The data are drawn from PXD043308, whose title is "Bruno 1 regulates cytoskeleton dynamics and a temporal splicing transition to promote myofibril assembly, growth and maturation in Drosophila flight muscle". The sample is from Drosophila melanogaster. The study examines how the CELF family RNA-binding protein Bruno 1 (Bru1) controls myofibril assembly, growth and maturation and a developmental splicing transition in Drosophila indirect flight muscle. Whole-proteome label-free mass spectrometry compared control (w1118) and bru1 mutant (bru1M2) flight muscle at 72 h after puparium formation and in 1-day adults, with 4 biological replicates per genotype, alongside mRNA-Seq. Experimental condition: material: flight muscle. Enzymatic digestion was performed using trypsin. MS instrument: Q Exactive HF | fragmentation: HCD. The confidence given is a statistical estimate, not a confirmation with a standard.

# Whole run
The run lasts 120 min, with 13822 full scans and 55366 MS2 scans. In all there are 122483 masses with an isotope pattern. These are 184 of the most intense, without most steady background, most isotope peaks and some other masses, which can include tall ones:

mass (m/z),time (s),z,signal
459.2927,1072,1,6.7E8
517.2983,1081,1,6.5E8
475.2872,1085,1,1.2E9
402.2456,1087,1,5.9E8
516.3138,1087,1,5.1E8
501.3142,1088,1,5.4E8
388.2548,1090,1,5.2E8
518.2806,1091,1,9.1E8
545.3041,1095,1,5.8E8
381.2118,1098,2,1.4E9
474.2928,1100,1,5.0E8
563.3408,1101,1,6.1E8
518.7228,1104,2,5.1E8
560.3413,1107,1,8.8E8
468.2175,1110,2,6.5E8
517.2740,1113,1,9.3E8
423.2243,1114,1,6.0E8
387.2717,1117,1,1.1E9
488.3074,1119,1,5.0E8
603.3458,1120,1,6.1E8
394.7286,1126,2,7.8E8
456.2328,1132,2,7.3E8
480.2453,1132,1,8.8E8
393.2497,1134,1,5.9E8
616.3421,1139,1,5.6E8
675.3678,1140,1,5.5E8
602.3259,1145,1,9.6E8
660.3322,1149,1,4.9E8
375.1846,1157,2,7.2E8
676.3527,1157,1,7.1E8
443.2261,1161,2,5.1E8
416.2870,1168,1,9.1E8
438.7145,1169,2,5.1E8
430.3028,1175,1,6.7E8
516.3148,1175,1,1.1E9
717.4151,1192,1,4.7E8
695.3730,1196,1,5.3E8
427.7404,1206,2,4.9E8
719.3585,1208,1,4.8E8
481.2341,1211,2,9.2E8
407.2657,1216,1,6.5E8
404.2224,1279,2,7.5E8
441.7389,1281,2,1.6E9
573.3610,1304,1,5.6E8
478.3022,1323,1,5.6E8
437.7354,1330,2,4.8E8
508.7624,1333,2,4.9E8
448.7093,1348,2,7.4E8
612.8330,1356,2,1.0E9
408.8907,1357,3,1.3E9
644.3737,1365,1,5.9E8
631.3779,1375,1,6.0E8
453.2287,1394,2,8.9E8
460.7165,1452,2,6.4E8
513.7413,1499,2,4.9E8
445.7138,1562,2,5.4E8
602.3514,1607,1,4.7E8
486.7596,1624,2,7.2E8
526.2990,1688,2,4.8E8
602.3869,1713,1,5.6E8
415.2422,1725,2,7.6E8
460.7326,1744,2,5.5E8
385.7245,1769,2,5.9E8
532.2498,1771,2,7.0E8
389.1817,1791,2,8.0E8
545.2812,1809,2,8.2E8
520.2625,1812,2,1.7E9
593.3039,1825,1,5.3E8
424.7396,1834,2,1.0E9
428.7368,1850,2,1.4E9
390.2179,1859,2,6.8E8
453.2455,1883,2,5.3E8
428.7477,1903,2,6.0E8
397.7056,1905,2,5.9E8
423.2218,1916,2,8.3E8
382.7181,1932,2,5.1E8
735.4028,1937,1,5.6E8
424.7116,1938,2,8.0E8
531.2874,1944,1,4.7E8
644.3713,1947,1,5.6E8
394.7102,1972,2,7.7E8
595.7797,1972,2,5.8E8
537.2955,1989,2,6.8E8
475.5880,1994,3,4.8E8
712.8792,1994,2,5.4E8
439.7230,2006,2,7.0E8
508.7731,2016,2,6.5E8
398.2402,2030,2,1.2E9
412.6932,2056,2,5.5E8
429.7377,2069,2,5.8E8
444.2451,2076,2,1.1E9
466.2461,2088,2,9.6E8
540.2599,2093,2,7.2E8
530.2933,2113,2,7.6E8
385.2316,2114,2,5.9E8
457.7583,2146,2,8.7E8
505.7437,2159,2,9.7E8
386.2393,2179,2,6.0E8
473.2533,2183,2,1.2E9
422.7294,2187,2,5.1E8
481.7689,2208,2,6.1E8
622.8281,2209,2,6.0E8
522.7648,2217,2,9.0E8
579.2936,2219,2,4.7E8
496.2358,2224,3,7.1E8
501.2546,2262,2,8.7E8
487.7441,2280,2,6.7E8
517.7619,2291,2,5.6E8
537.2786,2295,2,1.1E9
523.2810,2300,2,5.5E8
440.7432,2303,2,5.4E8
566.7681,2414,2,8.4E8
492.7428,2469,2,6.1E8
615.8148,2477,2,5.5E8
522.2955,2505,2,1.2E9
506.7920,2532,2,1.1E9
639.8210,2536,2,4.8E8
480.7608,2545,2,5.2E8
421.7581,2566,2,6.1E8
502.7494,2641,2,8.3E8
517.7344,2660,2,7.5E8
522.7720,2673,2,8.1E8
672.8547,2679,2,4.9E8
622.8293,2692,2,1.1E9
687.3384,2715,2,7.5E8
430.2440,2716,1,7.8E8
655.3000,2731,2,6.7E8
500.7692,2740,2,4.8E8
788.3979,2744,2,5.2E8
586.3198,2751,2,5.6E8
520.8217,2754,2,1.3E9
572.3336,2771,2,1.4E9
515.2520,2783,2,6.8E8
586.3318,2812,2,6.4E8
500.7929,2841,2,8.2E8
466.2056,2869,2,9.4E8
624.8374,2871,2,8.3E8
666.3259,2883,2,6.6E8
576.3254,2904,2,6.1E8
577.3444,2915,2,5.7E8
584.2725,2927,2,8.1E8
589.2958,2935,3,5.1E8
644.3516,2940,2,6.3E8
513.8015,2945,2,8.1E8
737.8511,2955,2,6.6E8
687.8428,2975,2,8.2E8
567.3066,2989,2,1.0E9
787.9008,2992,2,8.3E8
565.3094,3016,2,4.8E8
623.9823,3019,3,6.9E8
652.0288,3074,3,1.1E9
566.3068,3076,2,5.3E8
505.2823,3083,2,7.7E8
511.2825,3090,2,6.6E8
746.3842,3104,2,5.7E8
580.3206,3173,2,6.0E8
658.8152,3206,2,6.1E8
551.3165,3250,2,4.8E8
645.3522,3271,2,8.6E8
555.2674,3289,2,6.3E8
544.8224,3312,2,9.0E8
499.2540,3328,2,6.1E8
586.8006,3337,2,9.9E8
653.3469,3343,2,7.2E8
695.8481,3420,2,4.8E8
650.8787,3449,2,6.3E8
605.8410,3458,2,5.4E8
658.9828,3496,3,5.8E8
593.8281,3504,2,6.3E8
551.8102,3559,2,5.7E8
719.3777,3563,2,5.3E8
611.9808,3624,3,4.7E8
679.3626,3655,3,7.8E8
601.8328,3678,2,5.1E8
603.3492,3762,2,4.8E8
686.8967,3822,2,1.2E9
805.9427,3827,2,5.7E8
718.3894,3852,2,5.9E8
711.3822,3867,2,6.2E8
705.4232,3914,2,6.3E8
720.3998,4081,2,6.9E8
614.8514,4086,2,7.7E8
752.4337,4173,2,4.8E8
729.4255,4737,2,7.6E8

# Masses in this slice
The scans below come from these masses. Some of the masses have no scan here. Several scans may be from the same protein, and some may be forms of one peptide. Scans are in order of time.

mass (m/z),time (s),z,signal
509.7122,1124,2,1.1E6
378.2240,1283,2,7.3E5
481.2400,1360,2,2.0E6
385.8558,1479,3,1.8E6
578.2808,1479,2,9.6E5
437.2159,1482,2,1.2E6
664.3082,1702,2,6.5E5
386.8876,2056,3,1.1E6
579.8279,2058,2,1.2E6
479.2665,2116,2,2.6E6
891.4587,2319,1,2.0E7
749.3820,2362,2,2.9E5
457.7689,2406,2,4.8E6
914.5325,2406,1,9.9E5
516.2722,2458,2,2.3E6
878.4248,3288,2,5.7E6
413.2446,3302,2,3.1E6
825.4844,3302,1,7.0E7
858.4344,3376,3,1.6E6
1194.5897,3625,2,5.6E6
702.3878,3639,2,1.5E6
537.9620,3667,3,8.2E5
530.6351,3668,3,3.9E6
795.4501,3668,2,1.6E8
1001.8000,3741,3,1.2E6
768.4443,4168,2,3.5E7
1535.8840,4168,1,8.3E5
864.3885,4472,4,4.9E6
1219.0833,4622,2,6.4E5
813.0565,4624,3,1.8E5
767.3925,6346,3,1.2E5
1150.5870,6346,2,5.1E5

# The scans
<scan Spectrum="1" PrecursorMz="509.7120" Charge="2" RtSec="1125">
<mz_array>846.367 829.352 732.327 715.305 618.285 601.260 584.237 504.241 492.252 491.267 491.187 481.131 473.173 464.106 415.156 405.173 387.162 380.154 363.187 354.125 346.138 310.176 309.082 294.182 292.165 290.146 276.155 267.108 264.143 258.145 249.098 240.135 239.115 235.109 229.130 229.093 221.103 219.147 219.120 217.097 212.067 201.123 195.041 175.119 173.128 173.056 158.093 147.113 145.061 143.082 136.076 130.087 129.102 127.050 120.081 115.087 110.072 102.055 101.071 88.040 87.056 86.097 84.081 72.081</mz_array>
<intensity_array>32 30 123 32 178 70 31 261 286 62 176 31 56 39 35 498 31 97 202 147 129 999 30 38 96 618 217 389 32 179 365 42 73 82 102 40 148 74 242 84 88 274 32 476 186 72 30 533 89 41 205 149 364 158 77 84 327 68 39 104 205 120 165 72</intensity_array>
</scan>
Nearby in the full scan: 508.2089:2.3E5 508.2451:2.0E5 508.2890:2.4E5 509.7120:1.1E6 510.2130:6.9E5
Ranking: {"GDNNNVDDR": 0.99}
Marked peaks:
175.119	y1
290.146	y2
405.173	y3
504.241	y4
618.285	y5
732.327	y6
846.367	y7
173.056	b2
158.093	y1-NH3
387.162	y3-H2O
601.260	y5-NH3
715.305	y6-NH3
145.061	a2
72.081	Imm-V
87.056	Imm-N
88.040	Imm-D

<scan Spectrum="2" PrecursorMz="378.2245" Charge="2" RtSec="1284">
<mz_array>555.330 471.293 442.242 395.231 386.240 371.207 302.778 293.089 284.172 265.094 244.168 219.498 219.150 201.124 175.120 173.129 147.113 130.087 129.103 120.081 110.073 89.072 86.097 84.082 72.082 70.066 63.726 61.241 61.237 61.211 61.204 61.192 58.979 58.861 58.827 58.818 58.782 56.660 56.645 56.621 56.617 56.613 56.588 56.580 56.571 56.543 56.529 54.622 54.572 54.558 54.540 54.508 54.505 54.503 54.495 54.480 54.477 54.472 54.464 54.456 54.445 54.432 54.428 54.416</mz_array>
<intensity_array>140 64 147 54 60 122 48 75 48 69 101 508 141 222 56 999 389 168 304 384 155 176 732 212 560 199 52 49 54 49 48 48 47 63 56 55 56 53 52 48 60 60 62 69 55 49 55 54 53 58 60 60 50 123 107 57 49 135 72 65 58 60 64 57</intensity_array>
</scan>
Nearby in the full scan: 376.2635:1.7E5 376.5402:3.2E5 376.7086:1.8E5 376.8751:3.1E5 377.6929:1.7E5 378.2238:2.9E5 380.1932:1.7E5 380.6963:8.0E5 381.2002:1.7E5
Ranking: {"SLLASHK": 0.98}
Marked peaks:
147.113	y1
284.172	y2
371.207	y3
442.242	y4
555.330	y5
201.124	b2
129.103	y1-H2O
130.087	y1-NH3
173.129	a2
84.082	Imm-K-NH3
86.097	Imm-L/I
110.073	Imm-H

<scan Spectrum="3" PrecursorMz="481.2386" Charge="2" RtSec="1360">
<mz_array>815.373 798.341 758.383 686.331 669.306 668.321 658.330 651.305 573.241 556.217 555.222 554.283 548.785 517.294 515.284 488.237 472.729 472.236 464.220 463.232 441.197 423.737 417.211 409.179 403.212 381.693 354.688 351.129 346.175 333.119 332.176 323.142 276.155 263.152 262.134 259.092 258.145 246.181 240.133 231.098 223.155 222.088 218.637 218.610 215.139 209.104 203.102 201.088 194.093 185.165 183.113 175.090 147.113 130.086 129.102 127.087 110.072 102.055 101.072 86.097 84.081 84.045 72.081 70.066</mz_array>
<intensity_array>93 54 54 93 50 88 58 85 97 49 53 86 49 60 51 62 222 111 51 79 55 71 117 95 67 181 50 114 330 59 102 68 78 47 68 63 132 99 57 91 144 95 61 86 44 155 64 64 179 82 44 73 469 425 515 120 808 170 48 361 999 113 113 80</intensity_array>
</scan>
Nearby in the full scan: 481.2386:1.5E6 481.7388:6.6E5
Ranking: unknown

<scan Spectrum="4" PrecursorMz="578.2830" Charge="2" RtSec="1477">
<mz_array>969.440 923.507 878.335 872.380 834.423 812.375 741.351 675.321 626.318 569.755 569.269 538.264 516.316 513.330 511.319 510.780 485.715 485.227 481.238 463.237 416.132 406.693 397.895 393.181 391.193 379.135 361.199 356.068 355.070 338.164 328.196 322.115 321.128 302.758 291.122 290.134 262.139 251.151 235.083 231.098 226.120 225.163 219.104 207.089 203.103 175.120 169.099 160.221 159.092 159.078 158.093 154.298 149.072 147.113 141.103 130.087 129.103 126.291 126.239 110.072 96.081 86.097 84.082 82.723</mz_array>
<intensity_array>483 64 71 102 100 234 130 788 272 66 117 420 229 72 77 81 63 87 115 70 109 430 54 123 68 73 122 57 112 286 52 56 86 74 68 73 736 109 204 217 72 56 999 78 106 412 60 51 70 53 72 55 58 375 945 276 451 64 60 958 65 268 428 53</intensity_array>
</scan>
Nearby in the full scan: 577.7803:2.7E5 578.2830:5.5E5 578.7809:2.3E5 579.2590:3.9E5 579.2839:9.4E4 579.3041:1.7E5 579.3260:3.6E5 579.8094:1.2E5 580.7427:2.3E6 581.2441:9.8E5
Ranking: {"TELHHFESR": 0.99}
Marked peaks:
175.120	y1
391.193	y3
538.264	y4
675.321	y5
338.164	y5++
812.375	y6
406.693	y6++
463.237	y7++
231.098	b2
481.238	b4
158.093	y1-NH3
203.103	a2
569.269	parent-H2O++
86.097	Imm-L/I
110.072	Imm-H

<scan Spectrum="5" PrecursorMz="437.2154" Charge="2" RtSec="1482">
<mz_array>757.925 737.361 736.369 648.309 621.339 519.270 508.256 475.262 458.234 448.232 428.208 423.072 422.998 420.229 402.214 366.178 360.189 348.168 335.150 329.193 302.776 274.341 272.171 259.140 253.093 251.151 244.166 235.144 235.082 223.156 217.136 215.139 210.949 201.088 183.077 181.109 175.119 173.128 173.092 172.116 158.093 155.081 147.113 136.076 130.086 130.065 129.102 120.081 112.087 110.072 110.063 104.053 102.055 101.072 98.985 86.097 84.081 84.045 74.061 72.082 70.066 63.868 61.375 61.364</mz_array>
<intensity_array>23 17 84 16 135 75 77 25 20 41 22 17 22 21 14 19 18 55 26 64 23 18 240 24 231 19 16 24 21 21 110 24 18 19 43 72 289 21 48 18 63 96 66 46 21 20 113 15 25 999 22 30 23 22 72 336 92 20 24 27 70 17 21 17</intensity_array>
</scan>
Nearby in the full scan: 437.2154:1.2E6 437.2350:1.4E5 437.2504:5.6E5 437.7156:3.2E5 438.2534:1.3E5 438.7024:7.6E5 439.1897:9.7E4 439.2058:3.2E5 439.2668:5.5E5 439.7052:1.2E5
Ranking: {"HDLMTTR": 0.98}
Marked peaks:
175.119	y1
508.256	y4
621.339	y5
736.369	y6
253.093	b2
366.178	b3
158.093	y1-NH3
259.140	y2-NH3
360.189	y3-NH3
235.082	b2-H2O
348.168	b3-H2O
428.208	parent-H2O++
74.061	Imm-T
86.097	Imm-L/I
104.053	Imm-M
110.072	Imm-H
112.087	Imm-R-NH3

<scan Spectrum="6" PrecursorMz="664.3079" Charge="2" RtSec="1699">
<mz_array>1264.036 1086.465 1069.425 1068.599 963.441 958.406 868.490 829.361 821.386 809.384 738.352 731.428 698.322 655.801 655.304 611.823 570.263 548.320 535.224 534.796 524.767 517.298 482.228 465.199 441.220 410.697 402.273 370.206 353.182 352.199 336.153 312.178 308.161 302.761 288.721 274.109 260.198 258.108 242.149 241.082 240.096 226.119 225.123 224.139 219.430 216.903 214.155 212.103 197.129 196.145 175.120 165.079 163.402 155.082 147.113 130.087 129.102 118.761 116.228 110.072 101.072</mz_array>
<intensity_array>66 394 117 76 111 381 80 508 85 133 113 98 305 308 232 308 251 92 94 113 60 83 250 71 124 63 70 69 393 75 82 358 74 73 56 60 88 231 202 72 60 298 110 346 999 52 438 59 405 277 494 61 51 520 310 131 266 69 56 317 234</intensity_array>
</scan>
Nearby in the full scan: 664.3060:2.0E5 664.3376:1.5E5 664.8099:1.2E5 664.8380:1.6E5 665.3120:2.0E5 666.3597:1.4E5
Ranking: {"QLQEMQEEHR": 0.99}
Marked peaks:
175.120	y1
312.178	y2
441.220	y3
570.263	y4
698.322	y5
829.361	y6
958.406	y7
1086.465	y8
242.149	b2
370.206	b3
535.224	y8-NH3++
224.139	b2-H2O
225.123	b2-NH3
352.199	b3-H2O
353.182	b3-NH3
482.228	b4-NH3
101.072	a1
214.155	a2
655.304	parent-H2O++
240.096	int(QE-H2O)
258.108	int(QE)
110.072	Imm-H
655.801	parent-H2O++ isotope

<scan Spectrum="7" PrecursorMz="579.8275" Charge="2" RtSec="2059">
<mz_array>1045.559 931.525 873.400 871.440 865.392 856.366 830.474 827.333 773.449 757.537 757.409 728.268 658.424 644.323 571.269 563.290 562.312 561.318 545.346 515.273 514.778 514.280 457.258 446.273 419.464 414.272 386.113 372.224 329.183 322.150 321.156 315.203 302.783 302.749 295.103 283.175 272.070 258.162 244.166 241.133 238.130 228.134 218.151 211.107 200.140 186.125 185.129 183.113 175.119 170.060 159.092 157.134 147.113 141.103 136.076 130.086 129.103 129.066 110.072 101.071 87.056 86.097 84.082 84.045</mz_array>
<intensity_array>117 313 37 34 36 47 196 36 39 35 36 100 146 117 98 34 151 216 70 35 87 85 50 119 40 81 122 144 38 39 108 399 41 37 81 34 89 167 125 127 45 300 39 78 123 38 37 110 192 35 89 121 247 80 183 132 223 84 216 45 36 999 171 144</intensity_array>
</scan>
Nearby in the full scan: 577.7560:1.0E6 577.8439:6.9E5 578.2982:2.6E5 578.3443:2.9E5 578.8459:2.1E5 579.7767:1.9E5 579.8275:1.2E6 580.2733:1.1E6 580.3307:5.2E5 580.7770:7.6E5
Ranking: {"INTGDLVNGKK": 0.99}
Marked peaks:
147.113	y1
446.273	y4
545.346	y5
658.424	y6
773.449	y7
830.474	y8
931.525	y9
1045.559	y10
228.134	b2
329.183	b3
129.103	y1-H2O
130.086	y1-NH3
315.203	y3-NH3
457.258	y9-H2O++
514.280	y10-H2O++
514.778	y10-NH3++
211.107	b2-NH3
200.140	a2
186.125	int(GK)
84.082	Imm-K-NH3
86.097	Imm-L/I
87.056	Imm-N

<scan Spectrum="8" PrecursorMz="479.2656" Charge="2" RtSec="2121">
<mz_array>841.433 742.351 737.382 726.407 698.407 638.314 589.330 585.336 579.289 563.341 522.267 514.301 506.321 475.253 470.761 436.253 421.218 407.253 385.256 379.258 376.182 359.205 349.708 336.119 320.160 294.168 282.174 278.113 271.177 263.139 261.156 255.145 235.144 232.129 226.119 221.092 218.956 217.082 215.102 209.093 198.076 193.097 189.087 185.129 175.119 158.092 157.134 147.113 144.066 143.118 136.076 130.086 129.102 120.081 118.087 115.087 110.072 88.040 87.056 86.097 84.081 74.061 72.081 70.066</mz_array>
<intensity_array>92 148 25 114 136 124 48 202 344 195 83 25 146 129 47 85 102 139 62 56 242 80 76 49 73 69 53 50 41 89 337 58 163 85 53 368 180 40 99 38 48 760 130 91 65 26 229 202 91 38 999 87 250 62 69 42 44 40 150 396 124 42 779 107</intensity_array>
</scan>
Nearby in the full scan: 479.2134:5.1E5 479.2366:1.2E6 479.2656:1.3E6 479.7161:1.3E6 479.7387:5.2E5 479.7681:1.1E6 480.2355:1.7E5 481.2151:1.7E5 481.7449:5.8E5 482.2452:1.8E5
Ranking: {"RHIVGYNV": 0.99}
Marked peaks:
118.087	y1
232.129	y2
294.168	b2
407.253	b3
506.321	b4
563.341	b5
282.174	b5++
726.407	b6
215.102	y2-NH3
379.258	a3
698.407	a6
320.160	int(VGY)
72.081	Imm-V
86.097	Imm-L/I
87.056	Imm-N
110.072	Imm-H
136.076	Imm-Y
Another precursor seems to contribute: DTYGYSPR/2 at m/z 479.72, with y1 175.119, b2 217.082, y3 359.205, y4 522.267, y5 579.289, y6 742.351

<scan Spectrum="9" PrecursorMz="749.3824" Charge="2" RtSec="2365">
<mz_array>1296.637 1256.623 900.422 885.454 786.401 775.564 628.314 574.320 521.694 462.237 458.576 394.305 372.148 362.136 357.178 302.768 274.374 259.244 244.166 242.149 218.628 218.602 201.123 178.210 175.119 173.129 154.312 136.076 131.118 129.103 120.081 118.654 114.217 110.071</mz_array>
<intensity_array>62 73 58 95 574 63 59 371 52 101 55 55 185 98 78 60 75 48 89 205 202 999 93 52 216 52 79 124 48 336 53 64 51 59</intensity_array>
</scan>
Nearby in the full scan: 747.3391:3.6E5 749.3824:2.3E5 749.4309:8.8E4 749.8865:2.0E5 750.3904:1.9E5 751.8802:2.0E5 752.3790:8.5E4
Ranking: {"LQDQQVPDPTAASK": 0.90}
Marked peaks:
574.320	y6
786.401	y8
885.454	y9
1256.623	y12
242.149	b2
357.178	b3
129.103	y1-H2O

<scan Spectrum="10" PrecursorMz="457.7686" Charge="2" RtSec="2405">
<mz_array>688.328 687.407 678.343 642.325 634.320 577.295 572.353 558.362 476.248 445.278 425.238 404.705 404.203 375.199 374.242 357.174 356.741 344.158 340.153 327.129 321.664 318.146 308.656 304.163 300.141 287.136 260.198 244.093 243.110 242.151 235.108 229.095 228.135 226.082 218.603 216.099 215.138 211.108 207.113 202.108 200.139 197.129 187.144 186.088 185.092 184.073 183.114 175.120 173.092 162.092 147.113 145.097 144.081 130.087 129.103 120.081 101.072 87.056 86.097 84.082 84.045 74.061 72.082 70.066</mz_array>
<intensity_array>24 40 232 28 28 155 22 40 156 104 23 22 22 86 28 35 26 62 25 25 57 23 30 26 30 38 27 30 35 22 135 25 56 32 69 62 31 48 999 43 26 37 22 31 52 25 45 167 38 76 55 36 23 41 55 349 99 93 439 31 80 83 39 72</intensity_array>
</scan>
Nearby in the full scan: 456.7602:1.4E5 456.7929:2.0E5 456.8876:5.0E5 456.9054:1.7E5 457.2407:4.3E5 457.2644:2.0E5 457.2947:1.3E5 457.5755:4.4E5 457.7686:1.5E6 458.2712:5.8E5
Ranking: {"LNEIANLK": 0.99}
Marked peaks:
147.113	y1
260.198	y2
374.242	y3
445.278	y4
558.362	y5
687.407	y6
228.135	b2
357.174	b3
129.103	y1-H2O
130.087	y1-NH3
211.108	b2-NH3
340.153	b3-NH3
200.139	a2
84.045	Imm-E-H2O
84.082	Imm-K-NH3
86.097	Imm-L/I
87.056	Imm-N

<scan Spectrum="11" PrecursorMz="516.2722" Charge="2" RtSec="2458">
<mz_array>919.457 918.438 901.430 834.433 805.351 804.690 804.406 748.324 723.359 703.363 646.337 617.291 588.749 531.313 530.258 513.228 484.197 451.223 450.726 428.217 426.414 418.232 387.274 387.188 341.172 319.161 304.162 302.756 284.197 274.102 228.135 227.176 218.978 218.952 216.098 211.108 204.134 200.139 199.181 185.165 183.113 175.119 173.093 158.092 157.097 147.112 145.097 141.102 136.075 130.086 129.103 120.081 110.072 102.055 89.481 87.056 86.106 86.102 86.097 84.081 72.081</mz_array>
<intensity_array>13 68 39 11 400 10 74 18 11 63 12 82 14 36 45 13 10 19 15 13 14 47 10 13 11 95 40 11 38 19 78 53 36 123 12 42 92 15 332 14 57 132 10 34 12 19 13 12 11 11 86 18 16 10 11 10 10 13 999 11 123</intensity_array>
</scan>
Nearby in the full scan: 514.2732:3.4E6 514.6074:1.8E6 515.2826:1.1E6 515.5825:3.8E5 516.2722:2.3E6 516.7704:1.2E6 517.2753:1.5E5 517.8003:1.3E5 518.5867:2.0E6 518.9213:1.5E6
Against scan 7, the neutral mass is about 127.11 Da lighter. The peaks in common include scan 7's b2 and y1. Shifted by that mass: that scan's y4 to 319.161 (y3 here), y5 to 418.232 (y4 here), y6 to 531.313 (y5 here), y7 to 646.337 (y6 here), y8 to 703.363 (y7 here).
Ranking: {"INTGDLVN[Deamidated]GK": 0.99}
Marked peaks:
147.112	y1
204.134	y2
319.161	y3
418.232	y4
531.313	y5
646.337	y6
703.363	y7
804.406	y8
918.438	y9
228.135	b2
129.103	y1-H2O
130.086	y1-NH3
901.430	y9-NH3
450.726	y9-H2O++
451.223	y9-NH3++
211.108	b2-NH3
484.197	b5-NH3
200.139	a2
216.098	int(NT)
274.102	int(TGD)
387.188	int(TGDL)
72.081	Imm-V
84.081	Imm-K-NH3
86.097	Imm-L/I
87.056	Imm-N

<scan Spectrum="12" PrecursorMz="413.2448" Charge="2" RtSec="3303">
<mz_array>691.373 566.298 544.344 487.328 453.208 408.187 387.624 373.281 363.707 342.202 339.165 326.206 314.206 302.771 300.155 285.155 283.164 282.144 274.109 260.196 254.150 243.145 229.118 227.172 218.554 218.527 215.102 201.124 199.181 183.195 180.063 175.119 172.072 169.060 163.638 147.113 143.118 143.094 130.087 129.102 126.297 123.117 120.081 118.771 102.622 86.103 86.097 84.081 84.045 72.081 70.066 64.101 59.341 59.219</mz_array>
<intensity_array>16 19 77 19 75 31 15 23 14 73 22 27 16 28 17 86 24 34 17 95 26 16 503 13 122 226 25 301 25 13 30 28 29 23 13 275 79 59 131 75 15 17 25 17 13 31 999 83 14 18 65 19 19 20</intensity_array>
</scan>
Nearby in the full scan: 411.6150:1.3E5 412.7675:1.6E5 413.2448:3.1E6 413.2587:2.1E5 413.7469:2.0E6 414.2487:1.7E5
Ranking: {"[Gln->pyro-Glu]-QGLGNIIK": 0.99}
Marked peaks:
147.113	y1
260.196	y2
373.281	y3
487.328	y4
544.344	y5
169.060	b2
282.144	b3
339.165	b4
453.208	b5
566.298	b6
129.102	y1-H2O
130.087	y1-NH3
84.045	a1
254.150	a3
172.072	int(GN)
285.155	int(LGN)
84.081	Imm-K-NH3
86.097	Imm-L/I

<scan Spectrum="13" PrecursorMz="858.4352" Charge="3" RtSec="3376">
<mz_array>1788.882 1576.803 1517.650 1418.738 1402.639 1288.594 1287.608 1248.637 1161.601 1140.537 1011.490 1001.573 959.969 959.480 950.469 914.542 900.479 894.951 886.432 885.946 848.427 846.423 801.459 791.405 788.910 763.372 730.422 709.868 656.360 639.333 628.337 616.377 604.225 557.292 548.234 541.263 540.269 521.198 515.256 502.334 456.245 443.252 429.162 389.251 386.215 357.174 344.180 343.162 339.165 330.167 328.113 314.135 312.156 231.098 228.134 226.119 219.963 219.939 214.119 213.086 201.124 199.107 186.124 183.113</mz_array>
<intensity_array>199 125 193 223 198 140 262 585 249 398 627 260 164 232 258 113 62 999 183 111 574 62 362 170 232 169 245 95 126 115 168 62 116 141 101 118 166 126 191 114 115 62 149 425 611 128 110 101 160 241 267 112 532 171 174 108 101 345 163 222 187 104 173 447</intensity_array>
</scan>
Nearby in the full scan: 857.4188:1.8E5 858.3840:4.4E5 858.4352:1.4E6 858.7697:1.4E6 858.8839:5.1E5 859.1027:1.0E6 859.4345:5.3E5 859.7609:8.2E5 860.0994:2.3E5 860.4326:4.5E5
Ranking: {"VTELNVEPDGTGLSC[Carbamidomethyl]SLANNIGK[Carbamidomethyl]K": 0.55, "VTELNVEPDGTGLSC[Carbamidomethyl]SLANNIGKK[Carbamidomethyl]": 0.15}
These differ only in where the modification sits.
Marked peaks (top candidate):
389.251	y3
502.334	y4
616.377	y5
730.422	y6
801.459	y7
914.542	y8
1001.573	y9
1161.601	y10
1248.637	y11
1418.738	y13
709.868	y13++
1576.803	y15
788.910	y15++
846.423	y16++
1788.882	y17
894.951	y17++
201.124	b2
330.167	b3
443.252	b4
557.292	b5
656.360	b6
885.946	y17-H2O++
886.432	y17-NH3++
950.469	y18-H2O++
183.113	b2-H2O
312.156	b3-H2O
540.269	b5-NH3
639.333	b6-NH3
186.124	int(NV-CO)
213.086	int(PD)
214.119	int(NV)
228.134	int(LN)
231.098	int(TE)
339.165	int(ELN-H2O)
343.162	int(NVE)
344.180	int(TEL)
357.174	int(ELN)
456.245	int(ELNV)
541.263	int(PDGTGL)

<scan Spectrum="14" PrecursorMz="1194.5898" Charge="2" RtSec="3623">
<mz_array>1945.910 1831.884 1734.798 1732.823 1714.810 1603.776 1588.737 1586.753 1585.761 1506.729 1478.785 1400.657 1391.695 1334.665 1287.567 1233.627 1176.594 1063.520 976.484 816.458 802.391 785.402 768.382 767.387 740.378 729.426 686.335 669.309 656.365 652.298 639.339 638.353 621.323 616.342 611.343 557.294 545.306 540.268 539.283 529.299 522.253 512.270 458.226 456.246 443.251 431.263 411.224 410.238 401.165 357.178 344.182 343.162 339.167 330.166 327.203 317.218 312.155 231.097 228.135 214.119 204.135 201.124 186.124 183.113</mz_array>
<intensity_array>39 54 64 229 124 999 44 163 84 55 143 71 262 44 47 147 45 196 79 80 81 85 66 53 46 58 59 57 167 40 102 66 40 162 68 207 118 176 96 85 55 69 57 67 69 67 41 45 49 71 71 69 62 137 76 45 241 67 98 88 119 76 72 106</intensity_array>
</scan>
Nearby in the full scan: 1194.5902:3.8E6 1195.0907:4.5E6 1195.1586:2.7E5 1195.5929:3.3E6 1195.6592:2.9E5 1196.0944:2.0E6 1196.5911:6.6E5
Ranking: {"VTELNVEPDGTGLSC[Carbamidomethyl]SLANNIGK": 0.99}
Marked peaks:
204.135	y2
317.218	y3
431.263	y4
545.306	y5
616.342	y6
729.426	y7
816.458	y8
976.484	y9
1063.520	y10
1176.594	y11
1233.627	y12
1334.665	y13
1391.695	y14
1506.729	y15
1603.776	y16
802.391	y16++
1732.823	y17
1831.884	y18
201.124	b2
330.166	b3
443.251	b4
557.294	b5
656.365	b6
785.402	b7
186.124	y2-H2O
1585.761	y16-H2O
1586.753	y16-NH3
1714.810	y17-H2O
183.113	b2-H2O
312.155	b3-H2O
539.283	b5-H2O
540.268	b5-NH3
638.353	b6-H2O
639.339	b6-NH3
767.387	b7-H2O
768.382	b7-NH3
529.299	a5
214.119	int(NV)
228.135	int(LN)
231.097	int(TE)
327.203	int(LNV)
339.167	int(ELN-H2O)
343.162	int(NVE)
344.182	int(TEL)
357.178	int(ELN)
456.246	int(ELNV)
458.226	int(TELN)

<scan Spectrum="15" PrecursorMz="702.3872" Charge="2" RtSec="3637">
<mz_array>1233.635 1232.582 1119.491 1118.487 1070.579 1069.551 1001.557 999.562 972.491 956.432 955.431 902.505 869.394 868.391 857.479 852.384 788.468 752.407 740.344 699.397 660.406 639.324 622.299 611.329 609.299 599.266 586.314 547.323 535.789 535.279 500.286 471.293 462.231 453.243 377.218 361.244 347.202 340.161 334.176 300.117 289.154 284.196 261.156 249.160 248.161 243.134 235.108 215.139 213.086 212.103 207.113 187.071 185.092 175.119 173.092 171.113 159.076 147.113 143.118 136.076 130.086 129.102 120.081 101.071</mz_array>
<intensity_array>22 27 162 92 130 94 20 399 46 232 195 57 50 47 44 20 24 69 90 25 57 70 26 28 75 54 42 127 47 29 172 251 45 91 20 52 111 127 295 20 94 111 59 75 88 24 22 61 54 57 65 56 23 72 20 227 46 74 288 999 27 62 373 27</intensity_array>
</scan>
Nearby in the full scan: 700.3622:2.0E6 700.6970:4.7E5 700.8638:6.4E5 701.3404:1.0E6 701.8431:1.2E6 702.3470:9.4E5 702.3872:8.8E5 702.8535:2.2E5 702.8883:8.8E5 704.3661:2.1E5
Ranking: {"GLYAPNQLWLTK": 0.99}
Marked peaks:
147.113	y1
248.161	y2
361.244	y3
547.323	y4
660.406	y5
788.468	y6
902.505	y7
999.562	y8
500.286	y8++
171.113	b2
334.176	b3
129.102	y1-H2O
130.086	y1-NH3
143.118	a2
207.113	int(YA-CO)
212.103	int(PN)
215.139	int(LT)
235.108	int(YA)
340.161	int(PNQ)
453.243	int(PNQL)
639.324	int(PNQLW)
752.407	int(PNQLWL)
101.071	Imm-Q
136.076	Imm-Y

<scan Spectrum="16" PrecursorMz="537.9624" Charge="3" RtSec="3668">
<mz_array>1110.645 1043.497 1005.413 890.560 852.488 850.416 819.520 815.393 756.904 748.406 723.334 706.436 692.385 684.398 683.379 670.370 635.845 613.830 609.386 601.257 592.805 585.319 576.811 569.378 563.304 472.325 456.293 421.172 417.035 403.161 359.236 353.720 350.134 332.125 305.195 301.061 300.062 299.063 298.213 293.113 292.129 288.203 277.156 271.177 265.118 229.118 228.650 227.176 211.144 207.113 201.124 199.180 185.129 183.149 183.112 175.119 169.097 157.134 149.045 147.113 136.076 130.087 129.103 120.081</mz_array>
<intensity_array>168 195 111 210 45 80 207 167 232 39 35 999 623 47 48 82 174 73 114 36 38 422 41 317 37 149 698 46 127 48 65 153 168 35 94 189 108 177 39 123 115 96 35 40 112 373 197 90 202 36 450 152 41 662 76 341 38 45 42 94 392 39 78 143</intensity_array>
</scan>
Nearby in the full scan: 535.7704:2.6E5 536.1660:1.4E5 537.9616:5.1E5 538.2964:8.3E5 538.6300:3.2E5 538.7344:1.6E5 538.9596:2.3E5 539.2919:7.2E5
Ranking: unassigned

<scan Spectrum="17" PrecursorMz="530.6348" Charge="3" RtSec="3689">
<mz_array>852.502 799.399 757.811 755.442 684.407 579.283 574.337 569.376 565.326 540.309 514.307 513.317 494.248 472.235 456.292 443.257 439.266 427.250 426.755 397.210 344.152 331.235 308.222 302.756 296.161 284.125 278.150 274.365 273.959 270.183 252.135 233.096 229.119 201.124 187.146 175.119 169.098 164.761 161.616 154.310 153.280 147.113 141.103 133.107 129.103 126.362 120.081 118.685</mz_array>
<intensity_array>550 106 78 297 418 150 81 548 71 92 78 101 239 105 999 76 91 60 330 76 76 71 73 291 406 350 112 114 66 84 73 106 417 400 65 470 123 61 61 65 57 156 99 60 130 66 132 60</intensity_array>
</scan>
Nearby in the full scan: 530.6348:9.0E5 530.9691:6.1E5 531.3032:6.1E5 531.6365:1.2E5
Ranking: {"VELTPPTPADIPAIR": 0.99}
Marked peaks:
175.119	y1
456.292	y4
569.376	y5
684.407	y6
755.442	y7
852.502	y8
426.755	y8++
574.337	y11++
229.119	b2
443.257	b4
540.309	b5
439.266	y4-NH3
565.326	y11-H2O++
201.124	a2
141.103	int(PA-CO)
169.098	int(PA)
278.150	int(TPP-H2O)
284.125	int(PAD)
296.161	int(TPP)
397.210	int(TPPT)
579.283	int(PPTPAD)

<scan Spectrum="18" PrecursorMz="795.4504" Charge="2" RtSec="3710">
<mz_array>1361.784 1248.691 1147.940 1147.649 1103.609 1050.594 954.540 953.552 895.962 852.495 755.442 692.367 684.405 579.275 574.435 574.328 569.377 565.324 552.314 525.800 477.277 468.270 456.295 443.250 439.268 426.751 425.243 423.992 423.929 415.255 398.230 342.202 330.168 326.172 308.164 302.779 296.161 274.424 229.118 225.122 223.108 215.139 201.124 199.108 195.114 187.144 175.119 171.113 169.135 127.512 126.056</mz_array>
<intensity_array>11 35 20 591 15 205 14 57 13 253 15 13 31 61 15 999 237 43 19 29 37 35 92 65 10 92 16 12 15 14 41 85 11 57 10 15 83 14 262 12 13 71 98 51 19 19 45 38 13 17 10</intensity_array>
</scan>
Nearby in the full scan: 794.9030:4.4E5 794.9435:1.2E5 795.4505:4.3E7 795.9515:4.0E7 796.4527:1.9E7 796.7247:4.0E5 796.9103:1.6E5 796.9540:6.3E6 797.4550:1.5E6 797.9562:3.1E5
The same neutral mass as scan 17, at another charge and at about the same time. The peaks in common include that scan's y1, y4, y5, y6, y7, y8, y8++ and y11++.
Ranking: {"VELTPPTPADIPAIR": 0.99}
Marked peaks:
175.119	y1
456.295	y4
569.377	y5
684.405	y6
755.442	y7
852.495	y8
426.751	y8++
953.552	y9
477.277	y9++
1050.594	y10
525.800	y10++
1147.649	y11
574.328	y11++
1248.691	y12
1361.784	y13
229.118	b2
342.202	b3
443.250	b4
439.268	y4-NH3
468.270	y9-H2O++
565.324	y11-H2O++
425.243	b4-H2O
201.124	a2
415.255	a4
171.113	int(TP-CO)
187.144	int(LT-CO)
195.114	int(PP)
199.108	int(TP)
215.139	int(LT)
296.161	int(TPP)
326.172	int(DIP)
579.275	int(PPTPAD)

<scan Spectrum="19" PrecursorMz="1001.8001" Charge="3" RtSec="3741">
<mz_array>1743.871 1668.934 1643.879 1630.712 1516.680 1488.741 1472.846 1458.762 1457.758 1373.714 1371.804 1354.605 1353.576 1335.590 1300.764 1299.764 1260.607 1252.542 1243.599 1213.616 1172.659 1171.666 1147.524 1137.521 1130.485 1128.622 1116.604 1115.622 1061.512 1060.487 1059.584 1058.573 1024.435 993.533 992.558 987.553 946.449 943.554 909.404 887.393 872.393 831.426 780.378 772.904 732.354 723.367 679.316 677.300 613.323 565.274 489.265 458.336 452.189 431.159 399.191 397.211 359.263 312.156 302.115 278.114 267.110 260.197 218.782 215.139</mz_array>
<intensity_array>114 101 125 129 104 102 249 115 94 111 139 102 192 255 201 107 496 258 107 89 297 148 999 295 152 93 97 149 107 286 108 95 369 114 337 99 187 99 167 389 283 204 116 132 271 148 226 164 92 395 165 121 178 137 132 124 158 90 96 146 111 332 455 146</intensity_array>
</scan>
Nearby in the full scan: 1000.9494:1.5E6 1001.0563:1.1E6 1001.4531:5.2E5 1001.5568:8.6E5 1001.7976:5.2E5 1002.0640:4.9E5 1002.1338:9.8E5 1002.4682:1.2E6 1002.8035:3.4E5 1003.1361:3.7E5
Ranking: {"HENAINTEDLDTYNLISNDVNENDIK": 0.99}
Marked peaks:
260.197	y2
489.265	y4
732.354	y6
831.426	y7
946.449	y8
1060.487	y9
1147.524	y10
1260.607	y11
1373.714	y12
267.110	b2
452.189	b4
565.274	b5
679.316	b6
780.378	b7
909.404	b8
1024.435	b9
1137.521	b10
1252.542	b11
1353.576	b12
677.300	b12++
1516.680	b13
1630.712	b14
872.393	b15++
1130.485	y10-NH3
1243.599	y11-NH3
1335.590	b12-H2O
278.114	int(YN)

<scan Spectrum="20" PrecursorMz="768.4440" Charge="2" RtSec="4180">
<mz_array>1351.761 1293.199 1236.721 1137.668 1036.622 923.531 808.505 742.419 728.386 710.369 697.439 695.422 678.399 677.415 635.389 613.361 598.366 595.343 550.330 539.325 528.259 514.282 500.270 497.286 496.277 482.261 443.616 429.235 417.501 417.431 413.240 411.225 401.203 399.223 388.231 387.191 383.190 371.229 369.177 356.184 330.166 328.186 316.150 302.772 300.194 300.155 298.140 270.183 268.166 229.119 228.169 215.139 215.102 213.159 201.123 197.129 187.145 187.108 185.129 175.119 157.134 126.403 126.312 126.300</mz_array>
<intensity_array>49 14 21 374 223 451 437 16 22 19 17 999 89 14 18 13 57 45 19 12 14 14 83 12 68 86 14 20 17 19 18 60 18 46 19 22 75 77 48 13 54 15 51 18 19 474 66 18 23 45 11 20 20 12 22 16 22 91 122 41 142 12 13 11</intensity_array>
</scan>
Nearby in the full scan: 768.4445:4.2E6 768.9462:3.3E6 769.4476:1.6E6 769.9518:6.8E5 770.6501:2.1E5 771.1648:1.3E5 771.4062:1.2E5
Ranking: {"ALDVTIDLPPLGGVR": 0.99}
Marked peaks:
175.119	y1
388.231	y4
598.366	y6
695.422	y7
808.505	y8
923.531	y9
1036.622	y10
1137.668	y11
1236.721	y12
1351.761	y13
185.129	b2
300.155	b3
399.223	b4
500.270	b5
613.361	b6
728.386	b7
678.399	y7-NH3
482.261	b5-H2O
595.343	b6-H2O
710.369	b7-H2O
157.134	a2
371.229	a4
187.108	int(DV-CO)
187.145	int(TI-CO)
197.129	int(TI-H2O)
201.123	int(VT)
215.102	int(DV)
215.139	int(TI)
229.119	int(LD)
268.166	int(PLG)
298.140	int(DVT-H2O)
316.150	int(DVT)
328.186	int(LDV)
330.166	int(TID)
429.235	int(LDVT)

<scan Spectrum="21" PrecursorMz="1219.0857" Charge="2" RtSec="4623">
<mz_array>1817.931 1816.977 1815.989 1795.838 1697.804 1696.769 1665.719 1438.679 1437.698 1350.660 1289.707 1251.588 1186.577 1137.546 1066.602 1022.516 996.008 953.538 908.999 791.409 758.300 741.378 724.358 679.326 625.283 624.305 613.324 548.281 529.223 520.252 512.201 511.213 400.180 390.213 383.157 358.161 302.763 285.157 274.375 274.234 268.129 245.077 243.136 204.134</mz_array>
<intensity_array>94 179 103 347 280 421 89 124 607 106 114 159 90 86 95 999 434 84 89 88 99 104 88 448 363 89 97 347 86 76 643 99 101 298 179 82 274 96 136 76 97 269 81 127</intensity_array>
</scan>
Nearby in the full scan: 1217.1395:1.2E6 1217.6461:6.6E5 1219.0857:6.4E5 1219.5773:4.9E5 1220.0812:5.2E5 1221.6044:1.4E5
Ranking: {"QGVDEIVC[Carbamidomethyl]VSVNDPFVMSAWGK": 0.99}
Marked peaks:
204.134	y2
390.213	y3
548.281	y5
679.326	y6
1022.516	y9
1137.546	y10
1251.588	y11
1350.660	y12
1437.698	y13
1696.769	y15
1795.838	y16
285.157	b3
400.180	b4
529.223	b5
741.378	b7
1186.577	b11
268.129	b3-NH3
383.157	b4-NH3
511.213	b5-H2O
512.201	b5-NH3
624.305	b6-H2O
625.283	b6-NH3
724.358	b7-NH3
243.136	int(EI)
245.077	int(DE)
358.161	int(DEI)

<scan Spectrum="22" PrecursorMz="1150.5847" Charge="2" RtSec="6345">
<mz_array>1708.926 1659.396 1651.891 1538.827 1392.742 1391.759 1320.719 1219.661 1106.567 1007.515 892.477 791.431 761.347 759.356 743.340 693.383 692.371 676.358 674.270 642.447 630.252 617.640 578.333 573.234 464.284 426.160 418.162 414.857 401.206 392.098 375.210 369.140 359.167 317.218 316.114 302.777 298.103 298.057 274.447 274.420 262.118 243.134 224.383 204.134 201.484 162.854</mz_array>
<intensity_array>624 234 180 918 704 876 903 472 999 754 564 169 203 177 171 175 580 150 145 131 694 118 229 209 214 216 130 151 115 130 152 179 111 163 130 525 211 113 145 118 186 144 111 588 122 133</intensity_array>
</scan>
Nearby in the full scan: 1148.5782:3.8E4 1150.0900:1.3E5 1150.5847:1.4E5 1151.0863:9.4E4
Ranking: {"EDAAGFGLFATIVDTVNNFIGK isolated at M+1": 0.99}
Marked peaks:
204.134	y2
317.218	y3
464.284	y4
578.333	y5
692.371	y6
791.431	y7
892.477	y8
1007.515	y9
1106.567	y10
1219.661	y11
1320.719	y12
1391.759	y13
1538.827	y14
1651.891	y15
1708.926	y16
316.114	b3
761.347	b8
298.103	b3-H2O
369.140	b4-H2O
426.160	b5-H2O
573.234	b6-H2O
630.252	b7-H2O
743.340	b8-H2O
262.118	int(NF)

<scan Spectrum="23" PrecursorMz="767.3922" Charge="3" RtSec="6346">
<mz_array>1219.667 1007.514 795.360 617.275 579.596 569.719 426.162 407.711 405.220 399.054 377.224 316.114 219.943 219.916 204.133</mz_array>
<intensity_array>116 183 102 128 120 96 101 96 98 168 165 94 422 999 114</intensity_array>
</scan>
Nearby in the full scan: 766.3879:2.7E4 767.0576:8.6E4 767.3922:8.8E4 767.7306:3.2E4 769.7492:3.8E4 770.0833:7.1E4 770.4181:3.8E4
Ranking: {"EDAAGFGLFATIVDTVNNFIGK isolated at M+1": 0.60}
Marked peaks:
204.133	y2
1007.514	y9
1219.667	y11
316.114	b3
426.162	b5-H2O

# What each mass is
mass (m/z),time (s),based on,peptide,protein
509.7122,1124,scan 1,GDNNNVDDR,twr
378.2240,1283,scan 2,SLLASHK,Tango1
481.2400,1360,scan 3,unassigned,-
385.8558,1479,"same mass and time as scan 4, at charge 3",TELHHFESR,LD29322p (Q9VH64)
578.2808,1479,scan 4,TELHHFESR,LD29322p (Q9VH64)
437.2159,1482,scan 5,HDLMTTR,Tango1
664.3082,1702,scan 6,QLQEMQEEHR,dokb
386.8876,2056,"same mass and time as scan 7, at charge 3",INTGDLVNGKK,Prx5
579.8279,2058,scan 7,INTGDLVNGKK,Prx5
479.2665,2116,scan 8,RHIVGYNV,ATPsynG
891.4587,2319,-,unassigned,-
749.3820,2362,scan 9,LQDQQVPDPTAASK,Tango1
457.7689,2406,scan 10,LNEIANLK,dokb
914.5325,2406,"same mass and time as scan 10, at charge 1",LNEIANLK,dokb
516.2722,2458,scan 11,INTGDLVN[Deamidated]GK,Prx5
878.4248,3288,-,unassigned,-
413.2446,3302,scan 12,[Gln->pyro-Glu]-QGLGNIIK,ATPsynG
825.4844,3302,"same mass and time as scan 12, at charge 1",[Gln->pyro-Glu]-QGLGNIIK,ATPsynG
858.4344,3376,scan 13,VTELNVEPDGTGLSC[Carbamidomethyl]SLANNIGK[Carbamidomethyl]K (uncertain),"Prx5, if the peptide is right"
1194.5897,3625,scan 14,VTELNVEPDGTGLSC[Carbamidomethyl]SLANNIGK,Prx5
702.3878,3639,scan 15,GLYAPNQLWLTK,twr
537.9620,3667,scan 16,unassigned,-
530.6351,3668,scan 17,VELTPPTPADIPAIR,ATPsynG
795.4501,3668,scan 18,VELTPPTPADIPAIR,ATPsynG
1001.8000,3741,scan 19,HENAINTEDLDTYNLISNDVNENDIK,LD29322p (Q9VH64)
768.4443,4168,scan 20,ALDVTIDLPPLGGVR,Prx5
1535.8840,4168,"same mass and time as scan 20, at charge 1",ALDVTIDLPPLGGVR,Prx5
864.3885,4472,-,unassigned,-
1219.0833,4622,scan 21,QGVDEIVC[Carbamidomethyl]VSVNDPFVMSAWGK,Prx5
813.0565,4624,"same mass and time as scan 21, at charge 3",QGVDEIVC[Carbamidomethyl]VSVNDPFVMSAWGK,Prx5
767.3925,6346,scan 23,EDAAGFGLFATIVDTVNNFIGK isolated at M+1 (uncertain),"Tango1, if the peptide is right"
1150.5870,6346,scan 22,EDAAGFGLFATIVDTVNNFIGK isolated at M+1,Tango1

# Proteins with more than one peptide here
- Scans 1 and 15: 2 peptides of Signal peptidase complex catalytic subunit SEC11 (twr, Q3YMT4). These scans cover residues 121-141 of its 186 residues.
- Scans 2, 5, 9 and 22: 4 peptides of Transport and Golgi organization protein 1 (Tango1, Q9VMA7). These scans cover residues 181-194, 699-720, 836-842 and 849-855 of its 1430 residues. Scan 23 may belong here too.
- Scans 4 and 19: 2 peptides of LD29322p (Dmel\CG8507, Q9VH64). These scans cover residues 215-240 and 310-318 of its 379 residues.
- Scans 6 and 10: 2 peptides of RH45712p (dokb, Q9VU75). These scans cover residues 26-35 and 121-128 of its 243 residues.
- Scans 7, 11, 14, 20 and 21: 5 peptides of Peroxiredoxin-5 (Prx5, Q960M4). These scans cover residues 55-65, 98-119, 140-154 and 167-189 of its 190 residues. Scan 13 may belong here too.
- Scans 8, 12, 17 and 18: 3 peptides of ATP synthase subunit g (ATPsynG, Q9VKM3). These scans cover residues 32-54 and 92-99 of its 99 residues.